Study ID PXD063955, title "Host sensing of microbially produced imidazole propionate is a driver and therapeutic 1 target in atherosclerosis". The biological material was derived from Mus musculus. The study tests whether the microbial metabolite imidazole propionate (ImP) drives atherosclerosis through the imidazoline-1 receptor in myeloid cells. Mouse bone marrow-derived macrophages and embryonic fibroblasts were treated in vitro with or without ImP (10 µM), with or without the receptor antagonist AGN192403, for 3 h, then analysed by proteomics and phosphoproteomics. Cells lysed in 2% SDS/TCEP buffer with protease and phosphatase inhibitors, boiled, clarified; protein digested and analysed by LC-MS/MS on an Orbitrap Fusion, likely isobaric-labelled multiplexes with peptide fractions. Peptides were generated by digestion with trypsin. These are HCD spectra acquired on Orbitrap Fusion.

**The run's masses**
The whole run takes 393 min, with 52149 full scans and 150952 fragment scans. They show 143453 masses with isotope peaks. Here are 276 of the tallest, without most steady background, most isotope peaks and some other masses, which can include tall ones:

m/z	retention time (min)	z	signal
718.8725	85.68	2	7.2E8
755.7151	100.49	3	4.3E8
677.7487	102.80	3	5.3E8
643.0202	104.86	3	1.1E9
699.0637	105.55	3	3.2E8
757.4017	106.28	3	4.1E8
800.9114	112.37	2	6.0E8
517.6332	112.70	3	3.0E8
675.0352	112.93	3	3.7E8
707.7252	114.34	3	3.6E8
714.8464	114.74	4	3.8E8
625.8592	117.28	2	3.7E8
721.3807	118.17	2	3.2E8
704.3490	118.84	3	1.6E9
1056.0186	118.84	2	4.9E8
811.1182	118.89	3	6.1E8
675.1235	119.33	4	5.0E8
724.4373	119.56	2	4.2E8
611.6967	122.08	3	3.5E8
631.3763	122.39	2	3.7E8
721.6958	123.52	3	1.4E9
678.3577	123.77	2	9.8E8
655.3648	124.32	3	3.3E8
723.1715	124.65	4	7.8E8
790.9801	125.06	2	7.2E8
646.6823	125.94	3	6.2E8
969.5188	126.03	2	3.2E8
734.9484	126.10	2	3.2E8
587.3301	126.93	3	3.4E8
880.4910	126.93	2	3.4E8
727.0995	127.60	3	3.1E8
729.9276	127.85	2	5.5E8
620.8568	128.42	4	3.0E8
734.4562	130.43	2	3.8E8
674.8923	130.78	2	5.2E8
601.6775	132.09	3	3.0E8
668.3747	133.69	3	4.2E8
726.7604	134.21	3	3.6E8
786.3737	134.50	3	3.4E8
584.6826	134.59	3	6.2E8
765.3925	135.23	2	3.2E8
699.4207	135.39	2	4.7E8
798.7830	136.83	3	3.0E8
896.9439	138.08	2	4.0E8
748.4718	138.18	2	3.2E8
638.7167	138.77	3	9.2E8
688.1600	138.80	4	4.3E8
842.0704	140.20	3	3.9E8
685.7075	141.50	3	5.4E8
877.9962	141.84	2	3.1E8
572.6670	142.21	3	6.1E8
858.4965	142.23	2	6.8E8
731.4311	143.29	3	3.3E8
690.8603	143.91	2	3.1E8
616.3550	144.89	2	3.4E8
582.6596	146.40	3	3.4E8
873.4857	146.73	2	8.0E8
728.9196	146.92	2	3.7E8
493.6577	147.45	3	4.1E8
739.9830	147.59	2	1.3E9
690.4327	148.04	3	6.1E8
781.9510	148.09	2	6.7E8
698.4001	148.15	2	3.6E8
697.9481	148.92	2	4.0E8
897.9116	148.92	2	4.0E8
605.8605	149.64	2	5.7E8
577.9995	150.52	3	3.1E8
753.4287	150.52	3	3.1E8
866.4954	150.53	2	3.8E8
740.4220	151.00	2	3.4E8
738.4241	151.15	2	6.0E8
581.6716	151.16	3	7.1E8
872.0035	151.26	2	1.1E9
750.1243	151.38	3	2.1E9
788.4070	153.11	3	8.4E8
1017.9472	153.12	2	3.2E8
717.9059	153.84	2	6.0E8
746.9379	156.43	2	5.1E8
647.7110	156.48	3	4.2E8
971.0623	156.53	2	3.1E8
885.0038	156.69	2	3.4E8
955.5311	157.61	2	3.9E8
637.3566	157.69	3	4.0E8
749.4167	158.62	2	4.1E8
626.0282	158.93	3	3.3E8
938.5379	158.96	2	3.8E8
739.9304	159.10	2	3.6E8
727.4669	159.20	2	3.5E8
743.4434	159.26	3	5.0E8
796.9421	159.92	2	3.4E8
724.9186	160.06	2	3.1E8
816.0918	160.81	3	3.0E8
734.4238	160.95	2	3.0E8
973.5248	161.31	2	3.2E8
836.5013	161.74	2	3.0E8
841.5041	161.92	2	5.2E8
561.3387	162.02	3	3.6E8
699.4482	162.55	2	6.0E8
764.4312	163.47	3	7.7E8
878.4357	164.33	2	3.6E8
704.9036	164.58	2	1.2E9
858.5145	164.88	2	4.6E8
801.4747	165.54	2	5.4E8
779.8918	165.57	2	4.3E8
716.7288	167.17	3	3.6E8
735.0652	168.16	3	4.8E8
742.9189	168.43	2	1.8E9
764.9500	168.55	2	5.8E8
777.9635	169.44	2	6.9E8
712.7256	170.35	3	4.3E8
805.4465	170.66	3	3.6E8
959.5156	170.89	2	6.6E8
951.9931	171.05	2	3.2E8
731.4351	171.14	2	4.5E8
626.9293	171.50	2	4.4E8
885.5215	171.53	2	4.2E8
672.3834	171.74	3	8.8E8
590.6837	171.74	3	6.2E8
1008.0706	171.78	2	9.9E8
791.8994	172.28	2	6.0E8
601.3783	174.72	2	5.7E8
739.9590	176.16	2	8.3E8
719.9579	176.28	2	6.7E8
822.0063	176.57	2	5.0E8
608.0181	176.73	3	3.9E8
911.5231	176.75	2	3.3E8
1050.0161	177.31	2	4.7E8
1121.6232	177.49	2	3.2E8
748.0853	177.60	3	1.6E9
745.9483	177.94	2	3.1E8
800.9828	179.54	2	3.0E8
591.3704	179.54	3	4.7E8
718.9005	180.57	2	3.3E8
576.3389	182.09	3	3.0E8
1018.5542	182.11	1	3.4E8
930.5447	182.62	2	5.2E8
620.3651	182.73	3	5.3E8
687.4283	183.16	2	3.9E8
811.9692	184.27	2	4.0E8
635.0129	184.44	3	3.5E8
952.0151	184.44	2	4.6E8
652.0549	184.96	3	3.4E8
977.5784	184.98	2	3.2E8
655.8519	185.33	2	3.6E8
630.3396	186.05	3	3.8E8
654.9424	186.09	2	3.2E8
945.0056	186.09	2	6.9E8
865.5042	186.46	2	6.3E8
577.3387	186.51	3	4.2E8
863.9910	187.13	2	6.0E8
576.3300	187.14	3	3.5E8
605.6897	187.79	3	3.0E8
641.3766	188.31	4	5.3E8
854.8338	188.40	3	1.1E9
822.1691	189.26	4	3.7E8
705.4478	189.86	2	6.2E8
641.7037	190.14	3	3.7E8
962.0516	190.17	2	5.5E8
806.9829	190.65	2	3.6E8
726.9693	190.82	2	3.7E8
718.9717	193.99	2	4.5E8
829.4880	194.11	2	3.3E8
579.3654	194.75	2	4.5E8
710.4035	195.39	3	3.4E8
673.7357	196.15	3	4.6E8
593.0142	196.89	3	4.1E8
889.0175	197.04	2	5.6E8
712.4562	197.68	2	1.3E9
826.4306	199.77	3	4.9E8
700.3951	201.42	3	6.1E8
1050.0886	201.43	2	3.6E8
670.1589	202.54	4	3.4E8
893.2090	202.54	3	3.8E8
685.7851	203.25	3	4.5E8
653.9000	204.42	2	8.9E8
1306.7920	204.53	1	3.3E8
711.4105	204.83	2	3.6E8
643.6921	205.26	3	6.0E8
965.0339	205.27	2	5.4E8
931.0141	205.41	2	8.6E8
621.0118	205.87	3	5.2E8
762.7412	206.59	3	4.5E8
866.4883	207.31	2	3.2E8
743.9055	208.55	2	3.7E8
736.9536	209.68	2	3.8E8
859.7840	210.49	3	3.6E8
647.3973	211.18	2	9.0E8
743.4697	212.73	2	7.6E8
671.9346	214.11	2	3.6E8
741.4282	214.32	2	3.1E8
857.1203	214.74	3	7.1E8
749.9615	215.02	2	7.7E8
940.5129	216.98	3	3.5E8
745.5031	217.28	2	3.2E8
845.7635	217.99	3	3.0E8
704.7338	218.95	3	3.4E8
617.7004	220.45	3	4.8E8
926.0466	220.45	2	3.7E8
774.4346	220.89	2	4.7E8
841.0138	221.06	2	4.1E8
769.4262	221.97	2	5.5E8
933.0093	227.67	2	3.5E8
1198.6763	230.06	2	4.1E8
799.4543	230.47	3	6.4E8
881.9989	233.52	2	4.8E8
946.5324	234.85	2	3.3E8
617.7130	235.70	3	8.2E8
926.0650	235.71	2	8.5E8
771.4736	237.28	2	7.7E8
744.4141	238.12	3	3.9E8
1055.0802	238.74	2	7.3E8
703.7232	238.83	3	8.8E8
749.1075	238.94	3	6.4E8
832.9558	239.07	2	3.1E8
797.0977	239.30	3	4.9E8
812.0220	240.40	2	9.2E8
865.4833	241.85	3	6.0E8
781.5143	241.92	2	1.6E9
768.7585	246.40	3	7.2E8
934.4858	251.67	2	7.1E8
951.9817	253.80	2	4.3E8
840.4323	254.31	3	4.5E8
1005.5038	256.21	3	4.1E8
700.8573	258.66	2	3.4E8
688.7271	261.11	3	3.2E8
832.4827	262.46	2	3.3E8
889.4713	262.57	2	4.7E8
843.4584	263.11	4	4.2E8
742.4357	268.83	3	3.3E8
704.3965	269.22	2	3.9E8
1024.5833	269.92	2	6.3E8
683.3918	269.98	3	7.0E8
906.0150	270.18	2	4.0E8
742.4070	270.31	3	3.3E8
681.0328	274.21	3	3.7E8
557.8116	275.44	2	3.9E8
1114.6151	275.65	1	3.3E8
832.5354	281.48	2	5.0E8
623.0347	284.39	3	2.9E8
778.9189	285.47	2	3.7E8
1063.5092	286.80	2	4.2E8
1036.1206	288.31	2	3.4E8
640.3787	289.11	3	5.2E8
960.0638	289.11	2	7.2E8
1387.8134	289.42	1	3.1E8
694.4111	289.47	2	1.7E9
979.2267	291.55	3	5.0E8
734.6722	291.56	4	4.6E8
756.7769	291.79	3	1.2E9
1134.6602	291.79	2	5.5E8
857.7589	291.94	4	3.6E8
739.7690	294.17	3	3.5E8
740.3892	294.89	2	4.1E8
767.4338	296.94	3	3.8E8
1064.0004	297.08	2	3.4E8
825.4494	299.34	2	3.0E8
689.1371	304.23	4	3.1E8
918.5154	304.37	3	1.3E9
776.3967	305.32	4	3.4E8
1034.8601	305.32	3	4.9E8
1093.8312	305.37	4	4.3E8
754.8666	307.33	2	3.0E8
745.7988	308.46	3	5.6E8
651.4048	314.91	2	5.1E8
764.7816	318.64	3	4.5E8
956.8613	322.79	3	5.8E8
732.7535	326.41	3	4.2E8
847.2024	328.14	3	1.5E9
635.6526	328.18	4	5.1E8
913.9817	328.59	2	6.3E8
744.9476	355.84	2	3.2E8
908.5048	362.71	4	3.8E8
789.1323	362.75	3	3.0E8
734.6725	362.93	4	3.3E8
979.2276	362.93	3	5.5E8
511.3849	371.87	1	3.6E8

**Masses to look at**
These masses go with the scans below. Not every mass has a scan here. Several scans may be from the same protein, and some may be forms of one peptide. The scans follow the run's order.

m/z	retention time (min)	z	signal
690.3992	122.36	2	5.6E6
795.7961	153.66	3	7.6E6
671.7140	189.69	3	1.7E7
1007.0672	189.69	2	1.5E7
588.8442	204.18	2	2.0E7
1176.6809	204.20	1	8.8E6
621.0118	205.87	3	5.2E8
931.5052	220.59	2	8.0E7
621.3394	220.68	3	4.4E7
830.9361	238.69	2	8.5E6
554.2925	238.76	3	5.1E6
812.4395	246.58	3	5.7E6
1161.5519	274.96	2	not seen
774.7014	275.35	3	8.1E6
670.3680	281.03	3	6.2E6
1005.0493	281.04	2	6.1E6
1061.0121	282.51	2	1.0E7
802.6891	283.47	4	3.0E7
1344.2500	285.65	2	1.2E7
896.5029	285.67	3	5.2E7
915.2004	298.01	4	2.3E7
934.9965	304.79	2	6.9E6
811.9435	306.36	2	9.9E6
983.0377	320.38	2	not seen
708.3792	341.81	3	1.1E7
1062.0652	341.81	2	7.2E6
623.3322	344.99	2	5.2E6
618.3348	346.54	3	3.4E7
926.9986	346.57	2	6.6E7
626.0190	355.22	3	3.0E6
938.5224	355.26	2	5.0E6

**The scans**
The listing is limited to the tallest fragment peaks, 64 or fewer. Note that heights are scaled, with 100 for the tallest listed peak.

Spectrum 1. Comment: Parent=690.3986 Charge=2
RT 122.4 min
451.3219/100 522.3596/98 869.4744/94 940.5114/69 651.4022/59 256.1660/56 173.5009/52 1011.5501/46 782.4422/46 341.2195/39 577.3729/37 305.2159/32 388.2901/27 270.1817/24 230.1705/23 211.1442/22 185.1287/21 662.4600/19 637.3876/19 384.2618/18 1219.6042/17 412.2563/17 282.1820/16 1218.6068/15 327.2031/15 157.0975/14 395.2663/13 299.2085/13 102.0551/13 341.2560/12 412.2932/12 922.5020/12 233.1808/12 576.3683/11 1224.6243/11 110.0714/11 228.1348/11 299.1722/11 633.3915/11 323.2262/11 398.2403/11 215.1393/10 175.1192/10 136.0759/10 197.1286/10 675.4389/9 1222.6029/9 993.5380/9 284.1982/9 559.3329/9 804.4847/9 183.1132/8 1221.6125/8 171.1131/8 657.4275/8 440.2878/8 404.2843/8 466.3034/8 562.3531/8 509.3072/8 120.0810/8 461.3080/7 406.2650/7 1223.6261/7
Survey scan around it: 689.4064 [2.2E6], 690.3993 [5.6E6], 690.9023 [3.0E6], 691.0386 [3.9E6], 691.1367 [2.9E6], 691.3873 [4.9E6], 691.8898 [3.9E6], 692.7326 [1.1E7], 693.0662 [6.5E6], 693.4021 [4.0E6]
Interpreted peaks: y1 (451.3219); y2 (522.3596); y3 (651.4022); y4 (782.4422); y5 (869.4744); y6 (940.5114); y7 (1011.5501); b2 (157.0975); b3 (256.1660); b5 (440.2878); y3-H2O (633.3915); y6-H2O (922.5020); y7-H2O (993.5380); a5 (412.2932); internal-LA (185.1287); internal-GVL (270.1817); internal-VLA (284.1982); internal-GVLA (341.2195); immonium E (102.0551); intact tag (305.2159)
Shortlist:
1. VGVLAASMEAK[+304.2071] (99%)
Protein: LIM domain and actin-binding protein 1 (Lima1, Q9ERG0)

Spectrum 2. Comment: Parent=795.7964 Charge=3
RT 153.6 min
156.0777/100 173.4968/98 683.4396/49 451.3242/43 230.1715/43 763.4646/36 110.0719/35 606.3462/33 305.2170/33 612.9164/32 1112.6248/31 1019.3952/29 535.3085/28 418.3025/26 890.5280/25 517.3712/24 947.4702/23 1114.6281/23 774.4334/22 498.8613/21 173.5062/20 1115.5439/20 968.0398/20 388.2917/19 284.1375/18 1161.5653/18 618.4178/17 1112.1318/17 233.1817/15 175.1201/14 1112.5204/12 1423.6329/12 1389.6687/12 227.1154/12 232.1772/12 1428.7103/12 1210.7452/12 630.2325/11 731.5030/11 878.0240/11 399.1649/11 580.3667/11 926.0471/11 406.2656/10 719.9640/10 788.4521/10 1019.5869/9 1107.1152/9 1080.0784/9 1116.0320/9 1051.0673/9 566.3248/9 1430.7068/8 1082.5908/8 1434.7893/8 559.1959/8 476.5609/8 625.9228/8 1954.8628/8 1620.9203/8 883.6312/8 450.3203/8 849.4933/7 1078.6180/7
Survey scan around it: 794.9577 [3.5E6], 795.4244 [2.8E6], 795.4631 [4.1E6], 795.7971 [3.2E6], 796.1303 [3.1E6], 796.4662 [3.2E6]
Interpreted peaks: y1 (451.3242); y2 (883.6312); y3(2+) (498.8613); y5(2+) (612.9164); y7(2+) (719.9640); y10(2+) (890.5280); y11(2+) (926.0471); b1 (406.2656); b2 (535.3085); b3 (606.3462); b6 (947.4702); b8 (1161.5653); b10 (1389.6687); b12(2+) (968.0398); intact tag (305.2170)
Shortlist:
1. [+304.2071]-TEAPEDVDLDLK[+304.2071]K[+304.2071] (99%)
Protein: LIM domain and actin-binding protein 1 (Lima1, Q9ERG0)

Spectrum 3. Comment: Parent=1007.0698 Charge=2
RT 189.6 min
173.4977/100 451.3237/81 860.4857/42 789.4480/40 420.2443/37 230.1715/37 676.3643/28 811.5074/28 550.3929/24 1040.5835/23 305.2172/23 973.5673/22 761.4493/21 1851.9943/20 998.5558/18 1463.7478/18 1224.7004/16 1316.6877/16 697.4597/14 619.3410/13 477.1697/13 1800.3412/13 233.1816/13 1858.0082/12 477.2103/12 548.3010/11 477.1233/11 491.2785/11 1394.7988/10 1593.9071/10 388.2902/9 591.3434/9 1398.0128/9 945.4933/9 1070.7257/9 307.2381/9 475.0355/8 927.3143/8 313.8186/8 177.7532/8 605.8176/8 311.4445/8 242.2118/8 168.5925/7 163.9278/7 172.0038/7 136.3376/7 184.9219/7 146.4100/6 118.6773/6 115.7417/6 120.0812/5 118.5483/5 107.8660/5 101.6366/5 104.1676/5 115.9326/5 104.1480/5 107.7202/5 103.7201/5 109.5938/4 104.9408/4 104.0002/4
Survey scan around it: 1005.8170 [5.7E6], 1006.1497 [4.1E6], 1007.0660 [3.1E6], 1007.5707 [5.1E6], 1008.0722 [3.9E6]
Interpreted peaks: y1 (451.3237); y2 (550.3929); y3 (697.4597); y4 (811.5074); y6 (1040.5835); y8 (1224.7004); y10 (1394.7988); y13 (1593.9071); b1 (420.2443); b2 (491.2785); b3 (548.3010); b4 (619.3410); b5 (676.3643); b6 (789.4480); b7 (860.4857); b8 (973.5673); b11 (1316.6877); b12 (1463.7478); a4 (591.3434); a6 (761.4493); parent-NH3(2+) (998.5558); immonium F (120.0812); intact tag (305.2172)
Shortlist:
1. [+304.2071]-DAGAGIALNDNFVK[+304.2071] (99%)
Protein: Glyceraldehyde-3-phosphate dehydrogenase (Gapdh, P16858)

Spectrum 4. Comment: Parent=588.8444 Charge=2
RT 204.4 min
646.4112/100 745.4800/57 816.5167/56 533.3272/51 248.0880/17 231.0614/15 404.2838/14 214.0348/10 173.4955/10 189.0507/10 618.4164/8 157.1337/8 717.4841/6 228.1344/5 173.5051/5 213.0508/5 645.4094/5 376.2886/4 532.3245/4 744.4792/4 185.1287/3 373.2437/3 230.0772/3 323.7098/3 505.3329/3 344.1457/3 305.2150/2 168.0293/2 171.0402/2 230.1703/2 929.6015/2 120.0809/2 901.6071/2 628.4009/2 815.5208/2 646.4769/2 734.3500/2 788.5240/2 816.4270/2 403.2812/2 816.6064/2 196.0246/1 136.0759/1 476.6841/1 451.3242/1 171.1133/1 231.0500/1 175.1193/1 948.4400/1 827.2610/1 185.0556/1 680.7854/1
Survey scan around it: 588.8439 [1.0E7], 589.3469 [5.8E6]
Interpreted peaks: y2 (248.0880); b1 (404.2838); b2 (533.3272); b3 (646.4112); b4 (745.4800); b5 (816.5167); b6 (929.6015); y2-H2O (230.0772); y2-NH3 (231.0614); y3-NH3 (344.1457); b3-H2O (628.4009); a1 (376.2886); a2 (505.3329); a3 (618.4164); a4 (717.4841); a5 (788.5240); a6 (901.6071); internal-AI-CO (157.1337); internal-VA (171.1133); internal-AI (185.1287); internal-IN (228.1344); intact tag (305.2150)
Shortlist:
1. [+304.2071]-VEIVAIND (99%)
Protein: Glyceraldehyde-3-phosphate dehydrogenase (Gapdh, P16858)

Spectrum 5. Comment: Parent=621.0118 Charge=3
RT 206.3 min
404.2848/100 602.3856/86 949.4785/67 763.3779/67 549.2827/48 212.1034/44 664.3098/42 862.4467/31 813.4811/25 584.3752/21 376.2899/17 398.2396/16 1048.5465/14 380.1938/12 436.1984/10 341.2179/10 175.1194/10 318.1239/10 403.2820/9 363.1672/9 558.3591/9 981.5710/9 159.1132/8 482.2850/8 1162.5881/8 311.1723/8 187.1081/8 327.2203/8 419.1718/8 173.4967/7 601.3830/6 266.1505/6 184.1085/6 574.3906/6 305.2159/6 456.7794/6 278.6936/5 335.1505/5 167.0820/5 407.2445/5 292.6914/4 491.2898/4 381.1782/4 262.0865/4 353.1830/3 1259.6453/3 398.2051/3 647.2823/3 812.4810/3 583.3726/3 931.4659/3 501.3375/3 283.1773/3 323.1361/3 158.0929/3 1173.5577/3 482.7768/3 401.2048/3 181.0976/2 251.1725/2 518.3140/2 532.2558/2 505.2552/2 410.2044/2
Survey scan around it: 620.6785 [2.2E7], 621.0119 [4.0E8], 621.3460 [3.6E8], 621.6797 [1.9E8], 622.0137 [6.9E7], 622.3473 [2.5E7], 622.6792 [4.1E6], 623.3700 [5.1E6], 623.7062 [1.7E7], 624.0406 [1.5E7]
Interpreted peaks: y1 (175.1194); y2 (335.1505); y3 (436.1984); y4 (549.2827); y5 (664.3098); y6 (763.3779); y7 (862.4467); y8 (949.4785); y9 (1048.5465); y10 (1162.5881); y11 (1259.6453); b1 (404.2848); b2 (501.3375); b3 (602.3856); b5 (813.4811); y1-NH3 (158.0929); y2-NH3 (318.1239); y3-NH3 (419.1718); y4-NH3 (532.2558); y5-NH3 (647.2823); y8-H2O (931.4659); b3-H2O (584.3752); b7-H2O (981.5710); a1 (376.2899); a3 (574.3906); internal-VS-CO (159.1132); internal-PN-CO (184.1085); internal-VS (187.1081); internal-PN (212.1034); internal-TC[+57.0215] (262.0865); internal-PNV (311.1723); internal-PNVS (398.2051); internal-SVVD (401.2048); internal-PTPN (410.2044); intact tag (305.2159)
Shortlist:
1. [+304.2071]-VPTPNVSVVDLTC[+57.0215]R (99%)
Protein: Glyceraldehyde-3-phosphate dehydrogenase (Gapdh, P16858) (or a close relative)

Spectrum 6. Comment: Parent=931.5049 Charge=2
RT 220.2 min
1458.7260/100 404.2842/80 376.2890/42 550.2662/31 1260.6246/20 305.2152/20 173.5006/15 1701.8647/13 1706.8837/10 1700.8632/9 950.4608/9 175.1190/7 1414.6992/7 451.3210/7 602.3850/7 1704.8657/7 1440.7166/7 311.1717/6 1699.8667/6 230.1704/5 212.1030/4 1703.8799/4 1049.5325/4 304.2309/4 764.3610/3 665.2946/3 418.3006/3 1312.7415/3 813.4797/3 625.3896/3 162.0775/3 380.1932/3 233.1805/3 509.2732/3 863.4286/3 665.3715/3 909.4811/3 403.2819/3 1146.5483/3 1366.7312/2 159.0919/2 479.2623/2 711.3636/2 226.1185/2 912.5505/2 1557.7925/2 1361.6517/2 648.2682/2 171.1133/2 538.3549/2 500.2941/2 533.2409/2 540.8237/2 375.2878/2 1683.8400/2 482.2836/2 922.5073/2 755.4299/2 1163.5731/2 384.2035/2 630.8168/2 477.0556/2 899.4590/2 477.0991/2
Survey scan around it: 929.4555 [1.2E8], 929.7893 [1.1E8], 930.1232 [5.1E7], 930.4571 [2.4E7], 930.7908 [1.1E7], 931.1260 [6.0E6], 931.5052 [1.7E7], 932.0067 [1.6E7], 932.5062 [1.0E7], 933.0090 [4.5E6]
Interpreted peaks: nothing assigned
Shortlist: none found

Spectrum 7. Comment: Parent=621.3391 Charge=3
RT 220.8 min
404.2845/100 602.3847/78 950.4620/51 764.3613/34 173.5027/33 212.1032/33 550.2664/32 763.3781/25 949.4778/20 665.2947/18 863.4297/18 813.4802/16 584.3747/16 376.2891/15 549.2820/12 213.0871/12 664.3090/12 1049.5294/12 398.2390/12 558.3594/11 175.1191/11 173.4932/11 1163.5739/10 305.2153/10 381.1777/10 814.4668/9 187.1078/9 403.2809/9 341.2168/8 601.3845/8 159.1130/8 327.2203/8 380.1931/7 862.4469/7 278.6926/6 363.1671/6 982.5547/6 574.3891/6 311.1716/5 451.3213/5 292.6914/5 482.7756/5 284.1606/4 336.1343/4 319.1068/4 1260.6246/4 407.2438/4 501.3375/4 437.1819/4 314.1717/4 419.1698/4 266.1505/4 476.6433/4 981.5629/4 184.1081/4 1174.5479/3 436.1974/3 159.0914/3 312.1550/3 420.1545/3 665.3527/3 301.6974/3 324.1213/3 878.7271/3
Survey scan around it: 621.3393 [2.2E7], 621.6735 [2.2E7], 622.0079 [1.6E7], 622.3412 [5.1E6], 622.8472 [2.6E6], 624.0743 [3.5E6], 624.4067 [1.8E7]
Interpreted peaks: y1 (175.1191); y3 (436.1974); y4 (549.2820); y5 (664.3090); y6 (763.3781); y7 (862.4469); y8 (949.4778); y10 (1163.5739); y11 (1260.6246); b1 (404.2845); b2 (501.3375); b3 (602.3847); b5 (814.4668); y3-NH3 (419.1698); b3-H2O (584.3747); b7-H2O (982.5547); a1 (376.2891); a3 (574.3891); internal-VS-CO (159.1130); internal-VS (187.1078); internal-PN[+0.9840] (213.0871); internal-PN[+0.9840]V (312.1550); internal-VVD (314.1717); intact tag (305.2153)
Shortlist:
1. [+304.2071]-VPTPN[+0.9840]VSVVDLTC[+57.0215]R (35%)
Protein: Glyceraldehyde-3-phosphate dehydrogenase (Gapdh, P16858) (or a close relative), if the peptide is right

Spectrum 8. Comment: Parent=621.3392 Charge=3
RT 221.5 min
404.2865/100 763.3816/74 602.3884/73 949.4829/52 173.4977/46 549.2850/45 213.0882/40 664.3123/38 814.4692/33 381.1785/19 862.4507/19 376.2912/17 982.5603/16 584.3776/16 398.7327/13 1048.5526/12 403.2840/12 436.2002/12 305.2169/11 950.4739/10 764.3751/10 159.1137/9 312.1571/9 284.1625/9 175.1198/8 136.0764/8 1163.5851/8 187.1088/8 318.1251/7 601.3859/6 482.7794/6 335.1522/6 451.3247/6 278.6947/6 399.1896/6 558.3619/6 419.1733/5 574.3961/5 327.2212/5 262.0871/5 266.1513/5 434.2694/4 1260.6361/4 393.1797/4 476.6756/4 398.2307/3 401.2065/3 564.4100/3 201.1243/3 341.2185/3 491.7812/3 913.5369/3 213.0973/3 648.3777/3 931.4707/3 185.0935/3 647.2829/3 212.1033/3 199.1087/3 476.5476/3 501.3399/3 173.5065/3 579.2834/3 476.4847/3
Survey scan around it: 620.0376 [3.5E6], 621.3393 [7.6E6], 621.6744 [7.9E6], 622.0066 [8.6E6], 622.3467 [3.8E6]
Against scan 5, the neutral mass is about 0.98 Da heavier. Recurring here: that scan's y2, y3, y4, y5, y6, y7, y8 and y9. Shifted by that mass: scan 5's b5 to 814.4692, y10 to 1163.5851, y11 to 1260.6361.
Interpreted peaks: y1 (175.1198); y2 (335.1522); y3 (436.2002); y4 (549.2850); y5 (664.3123); y6 (763.3816); y7 (862.4507); y8 (949.4829); y9 (1048.5526); y10 (1163.5851); y11 (1260.6361); b1 (404.2865); b2 (501.3399); b3 (602.3884); b5 (814.4692); b6 (913.5369); y2-NH3 (318.1251); y3-NH3 (419.1733); y5-NH3 (647.2829); y8-H2O (931.4707); b3-H2O (584.3776); b7-H2O (982.5603); a1 (376.2912); a3 (574.3961); internal-VS-CO (159.1137); internal-PN[+0.9840]-CO (185.0935); internal-VS (187.1088); internal-PT (199.1087); internal-PN[+0.9840] (213.0882); internal-TC[+57.0215] (262.0871); internal-PN[+0.9840]V (312.1571); internal-PN[+0.9840]VS (399.1896); internal-N[+0.9840]VSV (401.2065); intact tag (305.2169)
Shortlist:
1. [+304.2071]-VPTPN[+0.9840]VSVVDLTC[+57.0215]R (99%)
Protein: Glyceraldehyde-3-phosphate dehydrogenase (Gapdh, P16858) (or a close relative)

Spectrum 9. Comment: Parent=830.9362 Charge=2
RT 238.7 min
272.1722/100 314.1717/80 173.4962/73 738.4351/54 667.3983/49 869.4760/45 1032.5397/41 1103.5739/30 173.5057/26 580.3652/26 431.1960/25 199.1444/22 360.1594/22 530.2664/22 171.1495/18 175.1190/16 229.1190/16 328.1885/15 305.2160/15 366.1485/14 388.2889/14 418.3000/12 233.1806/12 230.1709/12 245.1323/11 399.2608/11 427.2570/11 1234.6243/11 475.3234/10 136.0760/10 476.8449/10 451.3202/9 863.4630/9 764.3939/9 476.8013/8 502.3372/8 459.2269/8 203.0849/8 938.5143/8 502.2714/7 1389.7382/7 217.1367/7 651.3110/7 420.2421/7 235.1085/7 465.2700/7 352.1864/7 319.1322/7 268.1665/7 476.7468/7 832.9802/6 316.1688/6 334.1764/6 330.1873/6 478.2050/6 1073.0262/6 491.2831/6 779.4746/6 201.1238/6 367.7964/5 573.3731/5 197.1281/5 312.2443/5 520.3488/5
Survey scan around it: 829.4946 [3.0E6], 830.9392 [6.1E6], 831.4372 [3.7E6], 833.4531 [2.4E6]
Interpreted peaks: y2 (580.3652); y3 (667.3983); y4 (738.4351); y5 (869.4760); y6 (1032.5397); y7 (1103.5739); y8 (1234.6243); b2 (199.1444); b3 (314.1717); b4 (427.2570); a2 (171.1495); a4 (399.2608); internal-LMA (316.1688); internal-VDL (328.1885); internal-DLM (360.1594); internal-MAY (366.1485); internal-DLMA (431.1960); internal-VDLM (459.2269); immonium Y (136.0760); intact tag (305.2160)
Shortlist:
1. VVDLMAYMASK[+304.2071]E (99%)
Protein: Glyceraldehyde-3-phosphate dehydrogenase (Gapdh, P16858)

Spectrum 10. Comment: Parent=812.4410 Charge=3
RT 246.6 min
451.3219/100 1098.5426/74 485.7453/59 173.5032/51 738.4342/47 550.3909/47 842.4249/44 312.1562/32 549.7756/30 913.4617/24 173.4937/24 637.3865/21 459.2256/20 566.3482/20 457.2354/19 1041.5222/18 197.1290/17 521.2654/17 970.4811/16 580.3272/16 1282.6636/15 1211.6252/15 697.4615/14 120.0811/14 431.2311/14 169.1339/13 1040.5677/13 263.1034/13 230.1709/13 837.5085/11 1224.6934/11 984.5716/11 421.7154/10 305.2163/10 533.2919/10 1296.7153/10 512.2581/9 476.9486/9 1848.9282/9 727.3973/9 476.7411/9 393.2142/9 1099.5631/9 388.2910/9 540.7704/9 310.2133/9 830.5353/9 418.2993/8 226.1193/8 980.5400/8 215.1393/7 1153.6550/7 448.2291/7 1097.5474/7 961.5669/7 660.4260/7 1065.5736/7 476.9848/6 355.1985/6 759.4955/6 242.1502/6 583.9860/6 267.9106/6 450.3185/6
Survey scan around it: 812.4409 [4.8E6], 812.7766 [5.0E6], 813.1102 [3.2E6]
Against scan 3, the neutral mass is about 422.18 Da heavier. Recurring here: scan 3's y1, y2, y3, y6 and y8. Moved by the same mass: that scan's b1 to 842.4249 (b5 here), b2 to 913.4617 (b6 here), b3 to 970.4811 (b7 here), b4 to 1041.5222 (b8 here), b5 to 1098.5426 (b9 here).
Interpreted peaks: y1 (451.3219); y2 (550.3909); y3 (697.4615); y6 (1040.5677); y7 (1153.6550); y8 (1224.6934); b3 (580.3272); b4 (727.3973); b5 (842.4249); b6 (913.4617); b7 (970.4811); b8 (1041.5222); b9 (1098.5426); b10 (1211.6252); b11 (1282.6636); internal-AGI (242.1502); immonium F (120.0811); intact tag (305.2163)
Shortlist:
1. [+304.2071]-SSTFDAGAGIALNDNFVK[+304.2071] (99%)
Protein: Glyceraldehyde-3-phosphate dehydrogenase (Gapdh, P16858)

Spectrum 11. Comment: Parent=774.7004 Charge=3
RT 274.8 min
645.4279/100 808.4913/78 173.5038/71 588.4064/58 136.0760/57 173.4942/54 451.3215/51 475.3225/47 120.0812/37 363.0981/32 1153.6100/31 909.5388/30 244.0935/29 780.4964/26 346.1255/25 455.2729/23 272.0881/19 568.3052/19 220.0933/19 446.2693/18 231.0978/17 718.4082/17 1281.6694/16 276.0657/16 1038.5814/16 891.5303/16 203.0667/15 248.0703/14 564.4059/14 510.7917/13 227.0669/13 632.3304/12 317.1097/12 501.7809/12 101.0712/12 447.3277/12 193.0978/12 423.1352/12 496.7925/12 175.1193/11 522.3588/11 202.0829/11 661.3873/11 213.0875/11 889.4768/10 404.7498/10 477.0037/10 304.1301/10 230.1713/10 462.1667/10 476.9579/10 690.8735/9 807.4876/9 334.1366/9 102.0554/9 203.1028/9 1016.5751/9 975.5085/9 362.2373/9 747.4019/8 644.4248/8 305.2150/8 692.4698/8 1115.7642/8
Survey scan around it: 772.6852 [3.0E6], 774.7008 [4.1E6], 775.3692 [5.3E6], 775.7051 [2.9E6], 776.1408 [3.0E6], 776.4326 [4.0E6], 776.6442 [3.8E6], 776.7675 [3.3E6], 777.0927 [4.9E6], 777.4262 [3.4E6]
Interpreted peaks: y2 (220.0933); y3 (334.1366); b1 (362.2373); b2 (475.3225); b3 (588.4064); b4 (645.4279); b5 (808.4913); b6 (909.5388); b7 (1038.5814); b8 (1153.6100); b9 (1281.6694); y2-H2O (202.0829); y2-NH3 (203.0667); y3-NH3 (317.1097); b6-H2O (891.5303); a2 (447.3277); a5 (780.4964); internal-TE-CO (203.1028); internal-TE-H2O (213.0875); internal-TE (231.0978); internal-DQ (244.0935); internal-SC[+57.0215] (248.0703); internal-C[+57.0215]D (276.0657); internal-TED (346.1255); internal-SC[+57.0215]D (363.0981); internal-C[+57.0215]DF (423.1352); internal-VSC[+57.0215]D (462.1667); immonium Q (101.0712); immonium E (102.0554); immonium F (120.0812); immonium Y (136.0760); intact tag (305.2150)
Shortlist:
1. [+304.2071]-GILGYTEDQVVSC[+57.0215]DFNSN (99%)
Protein: Glyceraldehyde-3-phosphate dehydrogenase (Gapdh, P16858)

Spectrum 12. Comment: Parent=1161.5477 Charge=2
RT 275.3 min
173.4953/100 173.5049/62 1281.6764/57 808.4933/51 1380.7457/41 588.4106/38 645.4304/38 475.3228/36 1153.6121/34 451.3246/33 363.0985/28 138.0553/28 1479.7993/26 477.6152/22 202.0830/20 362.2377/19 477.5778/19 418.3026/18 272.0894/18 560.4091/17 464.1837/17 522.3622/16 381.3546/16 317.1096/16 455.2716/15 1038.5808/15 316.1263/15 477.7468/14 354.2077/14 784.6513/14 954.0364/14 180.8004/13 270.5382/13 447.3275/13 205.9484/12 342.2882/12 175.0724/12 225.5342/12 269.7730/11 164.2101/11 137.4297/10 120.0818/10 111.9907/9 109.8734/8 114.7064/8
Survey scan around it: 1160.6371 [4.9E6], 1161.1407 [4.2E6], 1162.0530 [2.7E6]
Same neutral mass as scan 11, in a different charge state and at about the same time. Recurring here: scan 11's b1, b2, b3, b4, b5, b7, b8 and b9.
Interpreted peaks: b1 (362.2377); b2 (475.3228); b3 (588.4106); b4 (645.4304); b5 (808.4933); b7 (1038.5808); b8 (1153.6121); b9 (1281.6764); b10 (1380.7457); b11 (1479.7993); y2-H2O (202.0830); y3-H2O (316.1263); y3-NH3 (317.1096); y4-NH3 (464.1837); a2 (447.3275); a3 (560.4091); internal-SC[+57.0215]D (363.0985); immonium F (120.0818)
Shortlist:
1. [+304.2071]-GILGYTEDQVVSC[+57.0215]DFNSN (99%)
Protein: Glyceraldehyde-3-phosphate dehydrogenase (Gapdh, P16858)

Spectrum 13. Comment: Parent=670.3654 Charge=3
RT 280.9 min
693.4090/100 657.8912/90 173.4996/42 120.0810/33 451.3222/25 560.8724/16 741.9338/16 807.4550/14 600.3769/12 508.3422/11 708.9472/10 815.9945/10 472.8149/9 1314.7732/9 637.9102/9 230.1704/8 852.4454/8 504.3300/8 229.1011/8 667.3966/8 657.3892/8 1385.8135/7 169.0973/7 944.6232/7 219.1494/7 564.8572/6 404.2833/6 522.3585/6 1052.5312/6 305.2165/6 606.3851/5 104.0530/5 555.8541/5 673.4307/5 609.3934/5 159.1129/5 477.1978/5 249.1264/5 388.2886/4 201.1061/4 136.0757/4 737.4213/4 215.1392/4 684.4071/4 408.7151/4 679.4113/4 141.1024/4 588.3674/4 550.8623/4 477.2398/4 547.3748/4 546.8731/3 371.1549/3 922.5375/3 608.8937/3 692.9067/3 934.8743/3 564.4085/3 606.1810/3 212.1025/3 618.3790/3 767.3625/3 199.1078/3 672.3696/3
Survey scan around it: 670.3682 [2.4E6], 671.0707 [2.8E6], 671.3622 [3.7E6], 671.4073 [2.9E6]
Interpreted peaks: y2 (249.1264); b6 (944.6232); b6(2+) (472.8149); b8(2+) (564.8572); b9(2+) (600.3769); b10 (1314.7732); b10(2+) (657.8912); b11 (1385.8135); b11(2+) (693.4090); b12(2+) (741.9338); b13(2+) (807.4550); b8-H2O(2+) (555.8541); b11-H2O(2+) (684.4071); internal-AP-CO (141.1024); internal-AP (169.0973); internal-PM-CO (201.1061); internal-PM (229.1011); internal-PSAD (371.1549); immonium M (104.0530); immonium F (120.0810); intact tag (305.2165)
Shortlist:
1. [+304.2071]-RVIISAPSADAPMFVM (98%)
Protein: Glyceraldehyde-3-phosphate dehydrogenase (Gapdh, P16858)

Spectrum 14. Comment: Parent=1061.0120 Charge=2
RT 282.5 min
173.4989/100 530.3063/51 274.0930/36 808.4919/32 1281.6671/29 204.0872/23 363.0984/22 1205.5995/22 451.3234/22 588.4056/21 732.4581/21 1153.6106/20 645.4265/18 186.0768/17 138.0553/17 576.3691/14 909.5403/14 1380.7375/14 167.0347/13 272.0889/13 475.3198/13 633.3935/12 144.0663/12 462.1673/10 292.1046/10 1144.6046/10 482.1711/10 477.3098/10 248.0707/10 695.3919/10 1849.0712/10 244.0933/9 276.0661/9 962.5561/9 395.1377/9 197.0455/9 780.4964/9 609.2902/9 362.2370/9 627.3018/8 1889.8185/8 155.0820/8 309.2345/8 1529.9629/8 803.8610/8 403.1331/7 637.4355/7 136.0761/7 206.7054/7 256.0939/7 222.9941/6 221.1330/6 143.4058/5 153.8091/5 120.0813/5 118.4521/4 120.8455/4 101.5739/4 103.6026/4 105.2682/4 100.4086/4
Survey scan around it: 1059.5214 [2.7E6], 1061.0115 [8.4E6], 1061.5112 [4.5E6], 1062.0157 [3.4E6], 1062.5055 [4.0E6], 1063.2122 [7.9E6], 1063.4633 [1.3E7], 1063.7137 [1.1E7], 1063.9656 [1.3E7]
Compared with scan 11, the neutral mass is about 201.07 Da lighter. The peaks in common include scan 11's b1, b2, b3, b4, b5, b6, b8 and b9.
Interpreted peaks: b1 (362.2370); b2 (475.3198); b3 (588.4056); b4 (645.4265); b5 (808.4919); b6 (909.5403); b8 (1153.6106); b9 (1281.6671); b10 (1380.7375); a5 (780.4964); internal-SC[+57.0215]D (363.0984); internal-VSC[+57.0215]D (462.1673); immonium F (120.0813); immonium Y (136.0761)
Shortlist:
1. [+304.2071]-GILGYTEDQVVSC[+57.0215]DFN (99%)
Protein: Glyceraldehyde-3-phosphate dehydrogenase (Gapdh, P16858)

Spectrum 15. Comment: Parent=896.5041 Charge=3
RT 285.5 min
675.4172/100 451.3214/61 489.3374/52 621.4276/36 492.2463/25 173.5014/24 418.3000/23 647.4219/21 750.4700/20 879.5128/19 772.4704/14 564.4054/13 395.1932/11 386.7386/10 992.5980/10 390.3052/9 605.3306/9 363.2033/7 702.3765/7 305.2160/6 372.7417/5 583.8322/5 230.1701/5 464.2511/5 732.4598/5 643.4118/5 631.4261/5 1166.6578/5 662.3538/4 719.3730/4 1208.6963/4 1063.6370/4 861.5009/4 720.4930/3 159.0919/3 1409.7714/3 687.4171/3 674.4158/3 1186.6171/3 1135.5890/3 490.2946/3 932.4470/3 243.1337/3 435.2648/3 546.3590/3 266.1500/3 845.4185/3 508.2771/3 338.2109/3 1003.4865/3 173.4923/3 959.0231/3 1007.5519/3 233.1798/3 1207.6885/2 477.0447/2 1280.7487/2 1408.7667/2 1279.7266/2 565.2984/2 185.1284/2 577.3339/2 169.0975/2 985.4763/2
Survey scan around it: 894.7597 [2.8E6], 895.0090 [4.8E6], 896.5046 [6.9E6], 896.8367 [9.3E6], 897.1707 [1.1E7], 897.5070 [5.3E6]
Interpreted peaks: y1 (451.3214); y2 (564.4054); y3 (621.4276); y4 (750.4700); y5 (879.5128); y6 (992.5980); y7 (1063.6370); y9 (1207.6885); y12 (1408.7667); b1 (418.3000); b2 (489.3374); b3 (675.4172); b4 (772.4704); b8 (1166.6578); y4-H2O (732.4598); y5-H2O (861.5009); a1 (390.3052); a3 (647.4219); internal-PA (169.0975); internal-AL (185.1284); internal-EL (243.1337); internal-PPA (266.1500); internal-PPPA (363.2033); internal-PPAE (395.1932); internal-PPPAE (492.2463); internal-PPAEL (508.2771); internal-PPAELG (565.2984); internal-PPPAEL (605.3306); immonium W (159.0919); intact tag (305.2160); y12 13C (1409.7714)
Shortlist:
1. [+304.2071]-IAWPPPAELGGSGSALEEGIK[+304.2071] (99%)
Protein: LIM domain and actin-binding protein 1 (Lima1, Q9ERG0)

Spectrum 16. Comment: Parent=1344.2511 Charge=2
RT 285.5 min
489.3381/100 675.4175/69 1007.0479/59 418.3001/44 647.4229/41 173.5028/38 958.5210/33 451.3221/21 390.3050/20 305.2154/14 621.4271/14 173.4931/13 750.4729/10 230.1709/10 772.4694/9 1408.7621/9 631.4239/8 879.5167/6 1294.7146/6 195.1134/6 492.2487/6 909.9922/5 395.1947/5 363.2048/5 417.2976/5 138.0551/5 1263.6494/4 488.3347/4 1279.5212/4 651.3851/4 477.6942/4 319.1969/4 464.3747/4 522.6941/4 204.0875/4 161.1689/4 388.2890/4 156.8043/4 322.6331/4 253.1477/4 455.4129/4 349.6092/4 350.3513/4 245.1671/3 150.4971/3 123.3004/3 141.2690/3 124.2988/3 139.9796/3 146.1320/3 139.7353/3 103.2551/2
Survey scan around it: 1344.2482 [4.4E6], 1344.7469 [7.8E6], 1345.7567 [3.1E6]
The same neutral mass as scan 15, at another charge and at about the same time. The peaks in common include that scan's b2, b3, b4, y1, y3, y4, y5 and y12.
Interpreted peaks: y1 (451.3221); y3 (621.4271); y4 (750.4729); y5 (879.5167); y10 (1294.7146); y12 (1408.7621); y16(2+) (909.9922); y17(2+) (958.5210); y18(2+) (1007.0479); b1 (418.3001); b2 (489.3381); b3 (675.4175); b4 (772.4694); a1 (390.3050); a3 (647.4229); internal-PP (195.1134); internal-PPPA (363.2048); internal-PPAE (395.1947); internal-PPPAE (492.2487); intact tag (305.2154)
Shortlist:
1. [+304.2071]-IAWPPPAELGGSGSALEEGIK[+304.2071] (99%)
Protein: LIM domain and actin-binding protein 1 (Lima1, Q9ERG0)

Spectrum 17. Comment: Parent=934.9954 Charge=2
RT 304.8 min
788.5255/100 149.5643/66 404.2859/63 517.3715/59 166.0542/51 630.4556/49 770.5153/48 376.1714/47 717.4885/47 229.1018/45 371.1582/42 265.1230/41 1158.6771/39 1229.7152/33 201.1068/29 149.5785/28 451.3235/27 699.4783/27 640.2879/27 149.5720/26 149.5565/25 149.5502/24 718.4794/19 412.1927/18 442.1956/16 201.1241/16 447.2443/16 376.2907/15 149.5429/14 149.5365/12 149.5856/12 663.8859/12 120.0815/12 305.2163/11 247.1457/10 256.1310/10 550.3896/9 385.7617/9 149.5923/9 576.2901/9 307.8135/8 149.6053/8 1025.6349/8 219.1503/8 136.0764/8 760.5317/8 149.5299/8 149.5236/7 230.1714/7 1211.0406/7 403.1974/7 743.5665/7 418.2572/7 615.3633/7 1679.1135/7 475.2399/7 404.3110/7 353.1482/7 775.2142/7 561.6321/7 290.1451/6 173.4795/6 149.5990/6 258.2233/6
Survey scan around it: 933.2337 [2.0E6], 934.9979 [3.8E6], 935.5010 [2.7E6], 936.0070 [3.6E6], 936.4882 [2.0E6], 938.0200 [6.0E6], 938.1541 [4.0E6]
Interpreted peaks: y1 (166.0542); y2 (265.1230); y3 (412.1927); y5 (640.2879); b1 (404.2859); b2 (517.3715); b3 (630.4556); b4 (717.4885); b5 (788.5255); b9 (1158.6771); b10 (1229.7152); y2-CH4SO (201.1241); y5-CH4SO (576.2901); b4-H2O (699.4783); b5-H2O (770.5153); b8-H2O (1025.6349); a1 (376.2907); a5 (760.5317); internal-PM-CO (201.1068); internal-FV-CO (219.1503); internal-PM (229.1018); internal-FV (247.1457); internal-SAP (256.1310); internal-PSAD (371.1582); internal-PMF (376.1714); internal-PSADA (442.1956); internal-PMFV (475.2399); immonium F (120.0815); intact tag (305.2163)
Shortlist:
1. [+304.2071]-VIISAPSADAPMFVM[+15.9949] (99%)
Protein: Glyceraldehyde-3-phosphate dehydrogenase (Gapdh, P16858)

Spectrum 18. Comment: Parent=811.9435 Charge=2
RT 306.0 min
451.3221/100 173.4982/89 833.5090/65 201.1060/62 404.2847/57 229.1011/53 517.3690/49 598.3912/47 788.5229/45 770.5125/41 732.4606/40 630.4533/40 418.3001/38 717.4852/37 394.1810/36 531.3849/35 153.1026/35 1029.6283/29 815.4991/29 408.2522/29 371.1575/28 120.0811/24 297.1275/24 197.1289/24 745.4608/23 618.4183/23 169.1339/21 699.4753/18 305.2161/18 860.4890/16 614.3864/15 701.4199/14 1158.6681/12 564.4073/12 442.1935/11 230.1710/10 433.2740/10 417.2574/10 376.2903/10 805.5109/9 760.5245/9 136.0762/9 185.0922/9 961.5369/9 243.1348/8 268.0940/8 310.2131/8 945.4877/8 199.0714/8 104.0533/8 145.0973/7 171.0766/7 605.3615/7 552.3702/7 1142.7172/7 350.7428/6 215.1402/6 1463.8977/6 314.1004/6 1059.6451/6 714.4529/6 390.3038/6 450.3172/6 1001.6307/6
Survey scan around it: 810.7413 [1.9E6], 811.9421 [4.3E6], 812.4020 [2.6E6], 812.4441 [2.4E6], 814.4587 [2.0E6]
Compared with scan 17, the neutral mass is about 246.10 Da lighter. Shared peaks include that scan's b1, b2, b3, b4, b5 and b9. Moved by the same mass: scan 17's y5 to 394.1810 (y3 here).
Interpreted peaks: y2 (297.1275); y3 (394.1810); b1 (404.2847); b2 (517.3690); b3 (630.4533); b4 (717.4852); b5 (788.5229); b9 (1158.6681); b4-H2O (699.4753); b5-H2O (770.5125); a1 (376.2903); a5 (760.5245); internal-PSAD (371.1575); internal-PSADA (442.1935); immonium M (104.0533); immonium F (120.0811); intact tag (305.2161)
Shortlist:
1. [+304.2071]-VIISAPSADAPMF (99%)
Protein: Glyceraldehyde-3-phosphate dehydrogenase (Gapdh, P16858)

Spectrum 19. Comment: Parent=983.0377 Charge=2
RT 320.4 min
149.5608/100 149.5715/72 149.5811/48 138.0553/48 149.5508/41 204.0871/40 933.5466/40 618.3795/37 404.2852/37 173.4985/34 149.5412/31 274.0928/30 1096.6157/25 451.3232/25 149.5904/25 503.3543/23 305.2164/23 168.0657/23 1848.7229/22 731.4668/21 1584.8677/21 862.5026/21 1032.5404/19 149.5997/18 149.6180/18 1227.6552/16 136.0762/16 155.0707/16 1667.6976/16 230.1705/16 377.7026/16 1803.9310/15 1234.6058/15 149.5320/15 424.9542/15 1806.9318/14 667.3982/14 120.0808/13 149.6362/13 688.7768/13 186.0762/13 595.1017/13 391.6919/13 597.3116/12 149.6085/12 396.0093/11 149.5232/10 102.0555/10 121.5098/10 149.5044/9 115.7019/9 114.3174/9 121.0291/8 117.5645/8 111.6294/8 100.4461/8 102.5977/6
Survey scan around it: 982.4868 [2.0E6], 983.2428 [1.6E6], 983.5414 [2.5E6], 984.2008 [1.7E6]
Compared with scan 9, this peptide measures about 304.20 Da heavier. Shared peaks include that scan's y3 and y6. Moved by the same mass: that scan's b2 to 503.3543, b3 to 618.3795, b4 to 731.4668.
Interpreted peaks: y3 (667.3982); y6 (1032.5404); b1 (404.2852); b2 (503.3543); b3 (618.3795); b4 (731.4668); b5 (862.5026); b6 (933.5466); b7 (1096.6157); b8 (1227.6552); immonium E (102.0555); immonium Y (136.0762); intact tag (305.2164)
Shortlist:
1. [+304.2071]-VVDLMAYMASK[+304.2071]E (99%)
Protein: Glyceraldehyde-3-phosphate dehydrogenase (Gapdh, P16858)

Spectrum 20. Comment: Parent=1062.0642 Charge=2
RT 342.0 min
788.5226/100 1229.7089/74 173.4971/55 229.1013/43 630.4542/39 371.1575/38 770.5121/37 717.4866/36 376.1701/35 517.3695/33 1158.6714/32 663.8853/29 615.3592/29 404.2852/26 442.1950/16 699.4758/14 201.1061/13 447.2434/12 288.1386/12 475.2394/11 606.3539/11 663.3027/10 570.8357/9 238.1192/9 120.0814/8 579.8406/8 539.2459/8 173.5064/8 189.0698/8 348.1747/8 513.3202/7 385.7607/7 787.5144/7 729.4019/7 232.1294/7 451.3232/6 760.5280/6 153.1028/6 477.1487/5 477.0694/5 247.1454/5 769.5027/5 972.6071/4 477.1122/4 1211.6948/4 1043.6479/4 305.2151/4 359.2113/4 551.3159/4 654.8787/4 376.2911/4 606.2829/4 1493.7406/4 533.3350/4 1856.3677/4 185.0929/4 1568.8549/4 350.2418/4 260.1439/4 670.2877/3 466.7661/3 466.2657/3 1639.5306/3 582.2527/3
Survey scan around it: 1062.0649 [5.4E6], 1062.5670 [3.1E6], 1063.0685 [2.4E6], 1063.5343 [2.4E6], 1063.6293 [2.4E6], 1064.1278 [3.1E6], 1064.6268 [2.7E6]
Compared with scan 18, this peptide measures about 500.24 Da heavier. Recurring here: that scan's b1, b2, b3, b4, b5 and b9.
Interpreted peaks: y2 (232.1294); b1 (404.2852); b2 (517.3695); b3 (630.4542); b4 (717.4866); b5 (788.5226); b7 (972.6071); b8 (1043.6479); b9 (1158.6714); b10 (1229.7089); b4-H2O (699.4758); b5-H2O (770.5121); b10-H2O (1211.6948); a1 (376.2911); a5 (760.5280); internal-PS (185.0929); internal-MG (189.0698); internal-PM-CO (201.1061); internal-PM (229.1013); internal-FV (247.1454); internal-VMG (288.1386); internal-PSAD (371.1575); internal-PMF (376.1701); internal-PSADA (442.1950); internal-PMFV (475.2394); internal-PSADAP (539.2459); internal-PMFVM (606.2829); internal-PMFVMG (663.3027); immonium F (120.0814); intact tag (305.2151)
Shortlist:
1. [+304.2071]-VIISAPSADAPMFVMGVN (99%)
Protein: Glyceraldehyde-3-phosphate dehydrogenase (Gapdh, P16858)

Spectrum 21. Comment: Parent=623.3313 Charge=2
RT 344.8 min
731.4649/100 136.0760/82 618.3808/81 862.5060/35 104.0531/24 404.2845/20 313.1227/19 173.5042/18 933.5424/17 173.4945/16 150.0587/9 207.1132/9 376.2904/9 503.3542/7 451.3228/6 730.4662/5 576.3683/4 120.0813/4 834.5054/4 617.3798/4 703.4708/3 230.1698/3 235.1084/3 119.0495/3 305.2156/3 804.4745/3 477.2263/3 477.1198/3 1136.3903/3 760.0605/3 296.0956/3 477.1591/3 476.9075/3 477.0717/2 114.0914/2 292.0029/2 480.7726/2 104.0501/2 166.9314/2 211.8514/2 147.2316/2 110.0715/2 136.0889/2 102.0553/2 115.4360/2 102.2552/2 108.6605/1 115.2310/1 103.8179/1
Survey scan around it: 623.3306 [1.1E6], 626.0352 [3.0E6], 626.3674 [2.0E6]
Relative to scan 19, this peptide measures about 719.41 Da lighter. Recurring here: scan 19's b1, b2, b3, b4, b5 and b6. Shifted by that mass: scan 19's y6 to 313.1227 (y2 here).
Interpreted peaks: y1 (150.0587); y2 (313.1227); b1 (404.2845); b2 (503.3542); b3 (618.3808); b4 (731.4649); b5 (862.5060); b6 (933.5424); a1 (376.2904); a4 (703.4708); a5 (834.5054); internal-AY-CO (207.1132); internal-AY (235.1084); immonium M (104.0531); immonium Y (136.0760); intact tag (305.2156)
Shortlist:
1. [+304.2071]-VVDLMAYM (99%)
Protein: Glyceraldehyde-3-phosphate dehydrogenase (Gapdh, P16858)

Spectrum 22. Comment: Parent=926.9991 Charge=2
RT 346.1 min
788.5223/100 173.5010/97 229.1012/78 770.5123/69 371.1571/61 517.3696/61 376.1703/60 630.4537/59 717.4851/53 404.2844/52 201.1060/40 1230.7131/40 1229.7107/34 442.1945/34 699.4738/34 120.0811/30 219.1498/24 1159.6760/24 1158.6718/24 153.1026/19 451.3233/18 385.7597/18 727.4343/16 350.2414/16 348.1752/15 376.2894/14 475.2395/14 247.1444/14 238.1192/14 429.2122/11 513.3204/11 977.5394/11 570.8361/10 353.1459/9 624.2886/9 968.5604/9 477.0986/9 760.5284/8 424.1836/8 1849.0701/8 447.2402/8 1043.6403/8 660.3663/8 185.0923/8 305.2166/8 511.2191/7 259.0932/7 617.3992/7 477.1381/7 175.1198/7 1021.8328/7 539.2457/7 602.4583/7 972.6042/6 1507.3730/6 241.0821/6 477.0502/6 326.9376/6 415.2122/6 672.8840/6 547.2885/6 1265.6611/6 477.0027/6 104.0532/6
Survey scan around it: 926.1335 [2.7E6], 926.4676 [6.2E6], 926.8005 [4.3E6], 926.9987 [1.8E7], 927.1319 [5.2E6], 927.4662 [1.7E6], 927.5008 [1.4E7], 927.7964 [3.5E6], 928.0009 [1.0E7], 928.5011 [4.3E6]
Relative to scan 17, the neutral mass is about 15.99 Da lighter. Recurring here: that scan's b1, b2, b3, b4, b5, b9 and b10. Moved by the same mass: that scan's y5 to 624.2886.
Interpreted peaks: y5 (624.2886); b1 (404.2844); b2 (517.3696); b3 (630.4537); b4 (717.4851); b5 (788.5223); b7 (972.6042); b8 (1043.6403); b9 (1158.6718); b10 (1229.7107); b4-H2O (699.4738); b5-H2O (770.5123); a1 (376.2894); a3 (602.4583); a5 (760.5284); internal-PS (185.0923); internal-PM-CO (201.1060); internal-FV-CO (219.1498); internal-PM (229.1012); internal-FV (247.1444); internal-PSAD (371.1571); internal-PMF (376.1703); internal-PSADA (442.1945); internal-PMFV (475.2395); internal-PSADAP (539.2457); immonium M (104.0532); immonium F (120.0811); intact tag (305.2166); b9 13C (1159.6760); b10 13C (1230.7131)
Shortlist:
1. [+304.2071]-VIISAPSADAPMFVM (99%)
Protein: Glyceraldehyde-3-phosphate dehydrogenase (Gapdh, P16858)

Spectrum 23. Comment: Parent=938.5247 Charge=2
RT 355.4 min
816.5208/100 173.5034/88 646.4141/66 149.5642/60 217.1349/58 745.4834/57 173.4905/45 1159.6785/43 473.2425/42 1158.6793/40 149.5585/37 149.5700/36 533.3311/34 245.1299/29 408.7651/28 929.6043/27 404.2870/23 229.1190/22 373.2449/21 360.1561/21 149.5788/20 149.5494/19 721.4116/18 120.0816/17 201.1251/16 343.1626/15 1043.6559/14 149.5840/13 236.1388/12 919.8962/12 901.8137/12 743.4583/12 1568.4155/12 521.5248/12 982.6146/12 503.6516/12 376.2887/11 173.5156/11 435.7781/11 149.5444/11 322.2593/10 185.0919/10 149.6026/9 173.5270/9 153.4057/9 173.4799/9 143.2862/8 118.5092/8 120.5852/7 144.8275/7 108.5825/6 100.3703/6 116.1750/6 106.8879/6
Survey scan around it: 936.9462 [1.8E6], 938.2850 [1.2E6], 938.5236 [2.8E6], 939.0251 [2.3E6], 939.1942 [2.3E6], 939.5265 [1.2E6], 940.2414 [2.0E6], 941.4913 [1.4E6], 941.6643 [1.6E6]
Relative to scan 4, this peptide measures about 699.36 Da heavier. The peaks in common include scan 4's b1, b2, b3, b4, b5 and b6.
Interpreted peaks: b1 (404.2870); b2 (533.3311); b3 (646.4141); b4 (745.4834); b5 (816.5208); b6 (929.6043); b7 (1043.6559); b8 (1158.6793); y2-NH3 (229.1190); y3-H2O (343.1626); a1 (376.2887); internal-DPF (360.1561); internal-DPFI (473.2425); immonium F (120.0816); b8 13C (1159.6785)
Shortlist:
1. [+304.2071]-VEIVAINDPFIDLN (99%)
Protein: Glyceraldehyde-3-phosphate dehydrogenase (Gapdh, P16858)

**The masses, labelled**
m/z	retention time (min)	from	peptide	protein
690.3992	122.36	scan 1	VGVLAASMEAK[+304.2071]	Lima1
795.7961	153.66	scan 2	[+304.2071]-TEAPEDVDLDLK[+304.2071]K[+304.2071]	Lima1
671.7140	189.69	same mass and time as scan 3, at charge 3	[+304.2071]-DAGAGIALNDNFVK[+304.2071]	Gapdh
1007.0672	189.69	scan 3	[+304.2071]-DAGAGIALNDNFVK[+304.2071]	Gapdh
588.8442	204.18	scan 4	[+304.2071]-VEIVAIND	Gapdh
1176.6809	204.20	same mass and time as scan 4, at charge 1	[+304.2071]-VEIVAIND	Gapdh
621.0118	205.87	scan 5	[+304.2071]-VPTPNVSVVDLTC[+57.0215]R	Gapdh (or a close relative)
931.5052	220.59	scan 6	unknown	-
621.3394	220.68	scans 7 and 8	[+304.2071]-VPTPN[+0.9840]VSVVDLTC[+57.0215]R	Gapdh (or a close relative)
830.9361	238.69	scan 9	VVDLMAYMASK[+304.2071]E	Gapdh
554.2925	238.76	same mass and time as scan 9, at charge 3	VVDLMAYMASK[+304.2071]E	Gapdh
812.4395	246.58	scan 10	[+304.2071]-SSTFDAGAGIALNDNFVK[+304.2071]	Gapdh
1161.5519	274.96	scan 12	[+304.2071]-GILGYTEDQVVSC[+57.0215]DFNSN	Gapdh
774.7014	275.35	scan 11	[+304.2071]-GILGYTEDQVVSC[+57.0215]DFNSN	Gapdh
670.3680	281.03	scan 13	[+304.2071]-RVIISAPSADAPMFVM	Gapdh
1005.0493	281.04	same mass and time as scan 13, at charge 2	[+304.2071]-RVIISAPSADAPMFVM	Gapdh
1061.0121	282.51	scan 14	[+304.2071]-GILGYTEDQVVSC[+57.0215]DFN	Gapdh
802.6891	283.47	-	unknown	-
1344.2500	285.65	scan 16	[+304.2071]-IAWPPPAELGGSGSALEEGIK[+304.2071]	Lima1
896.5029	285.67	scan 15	[+304.2071]-IAWPPPAELGGSGSALEEGIK[+304.2071]	Lima1
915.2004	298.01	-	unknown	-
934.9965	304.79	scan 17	[+304.2071]-VIISAPSADAPMFVM[+15.9949]	Gapdh
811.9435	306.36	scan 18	[+304.2071]-VIISAPSADAPMF	Gapdh
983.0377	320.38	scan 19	[+304.2071]-VVDLMAYMASK[+304.2071]E	Gapdh
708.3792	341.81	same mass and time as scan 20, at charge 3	[+304.2071]-VIISAPSADAPMFVMGVN	Gapdh
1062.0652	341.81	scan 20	[+304.2071]-VIISAPSADAPMFVMGVN	Gapdh
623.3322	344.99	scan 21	[+304.2071]-VVDLMAYM	Gapdh
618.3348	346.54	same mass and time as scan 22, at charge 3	[+304.2071]-VIISAPSADAPMFVM	Gapdh
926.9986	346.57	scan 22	[+304.2071]-VIISAPSADAPMFVM	Gapdh
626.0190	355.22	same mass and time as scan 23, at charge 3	[+304.2071]-VEIVAINDPFIDLN	Gapdh
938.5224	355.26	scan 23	[+304.2071]-VEIVAINDPFIDLN	Gapdh

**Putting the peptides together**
- Scans 1, 2, 15 and 16: 3 peptides of LIM domain and actin-binding protein 1 (Lima1, Q9ERG0). These scans cover residues 499-509, 528-548 and 563-575 of its 753 residues.
- Scans 3, 4, 5, 8, 9, 10, 11, 12, 13, 14, 17, 18, 19, 20, 21, 22 and 23: 13 peptides of Glyceraldehyde-3-phosphate dehydrogenase (Gapdh, P16858). These scans cover residues 26-39, 116-134, 233-246, 270-287, 290-307 and 322-333 of its 333 residues. 1 of the peptides could also come from a close relative. Scan 7 may belong here too.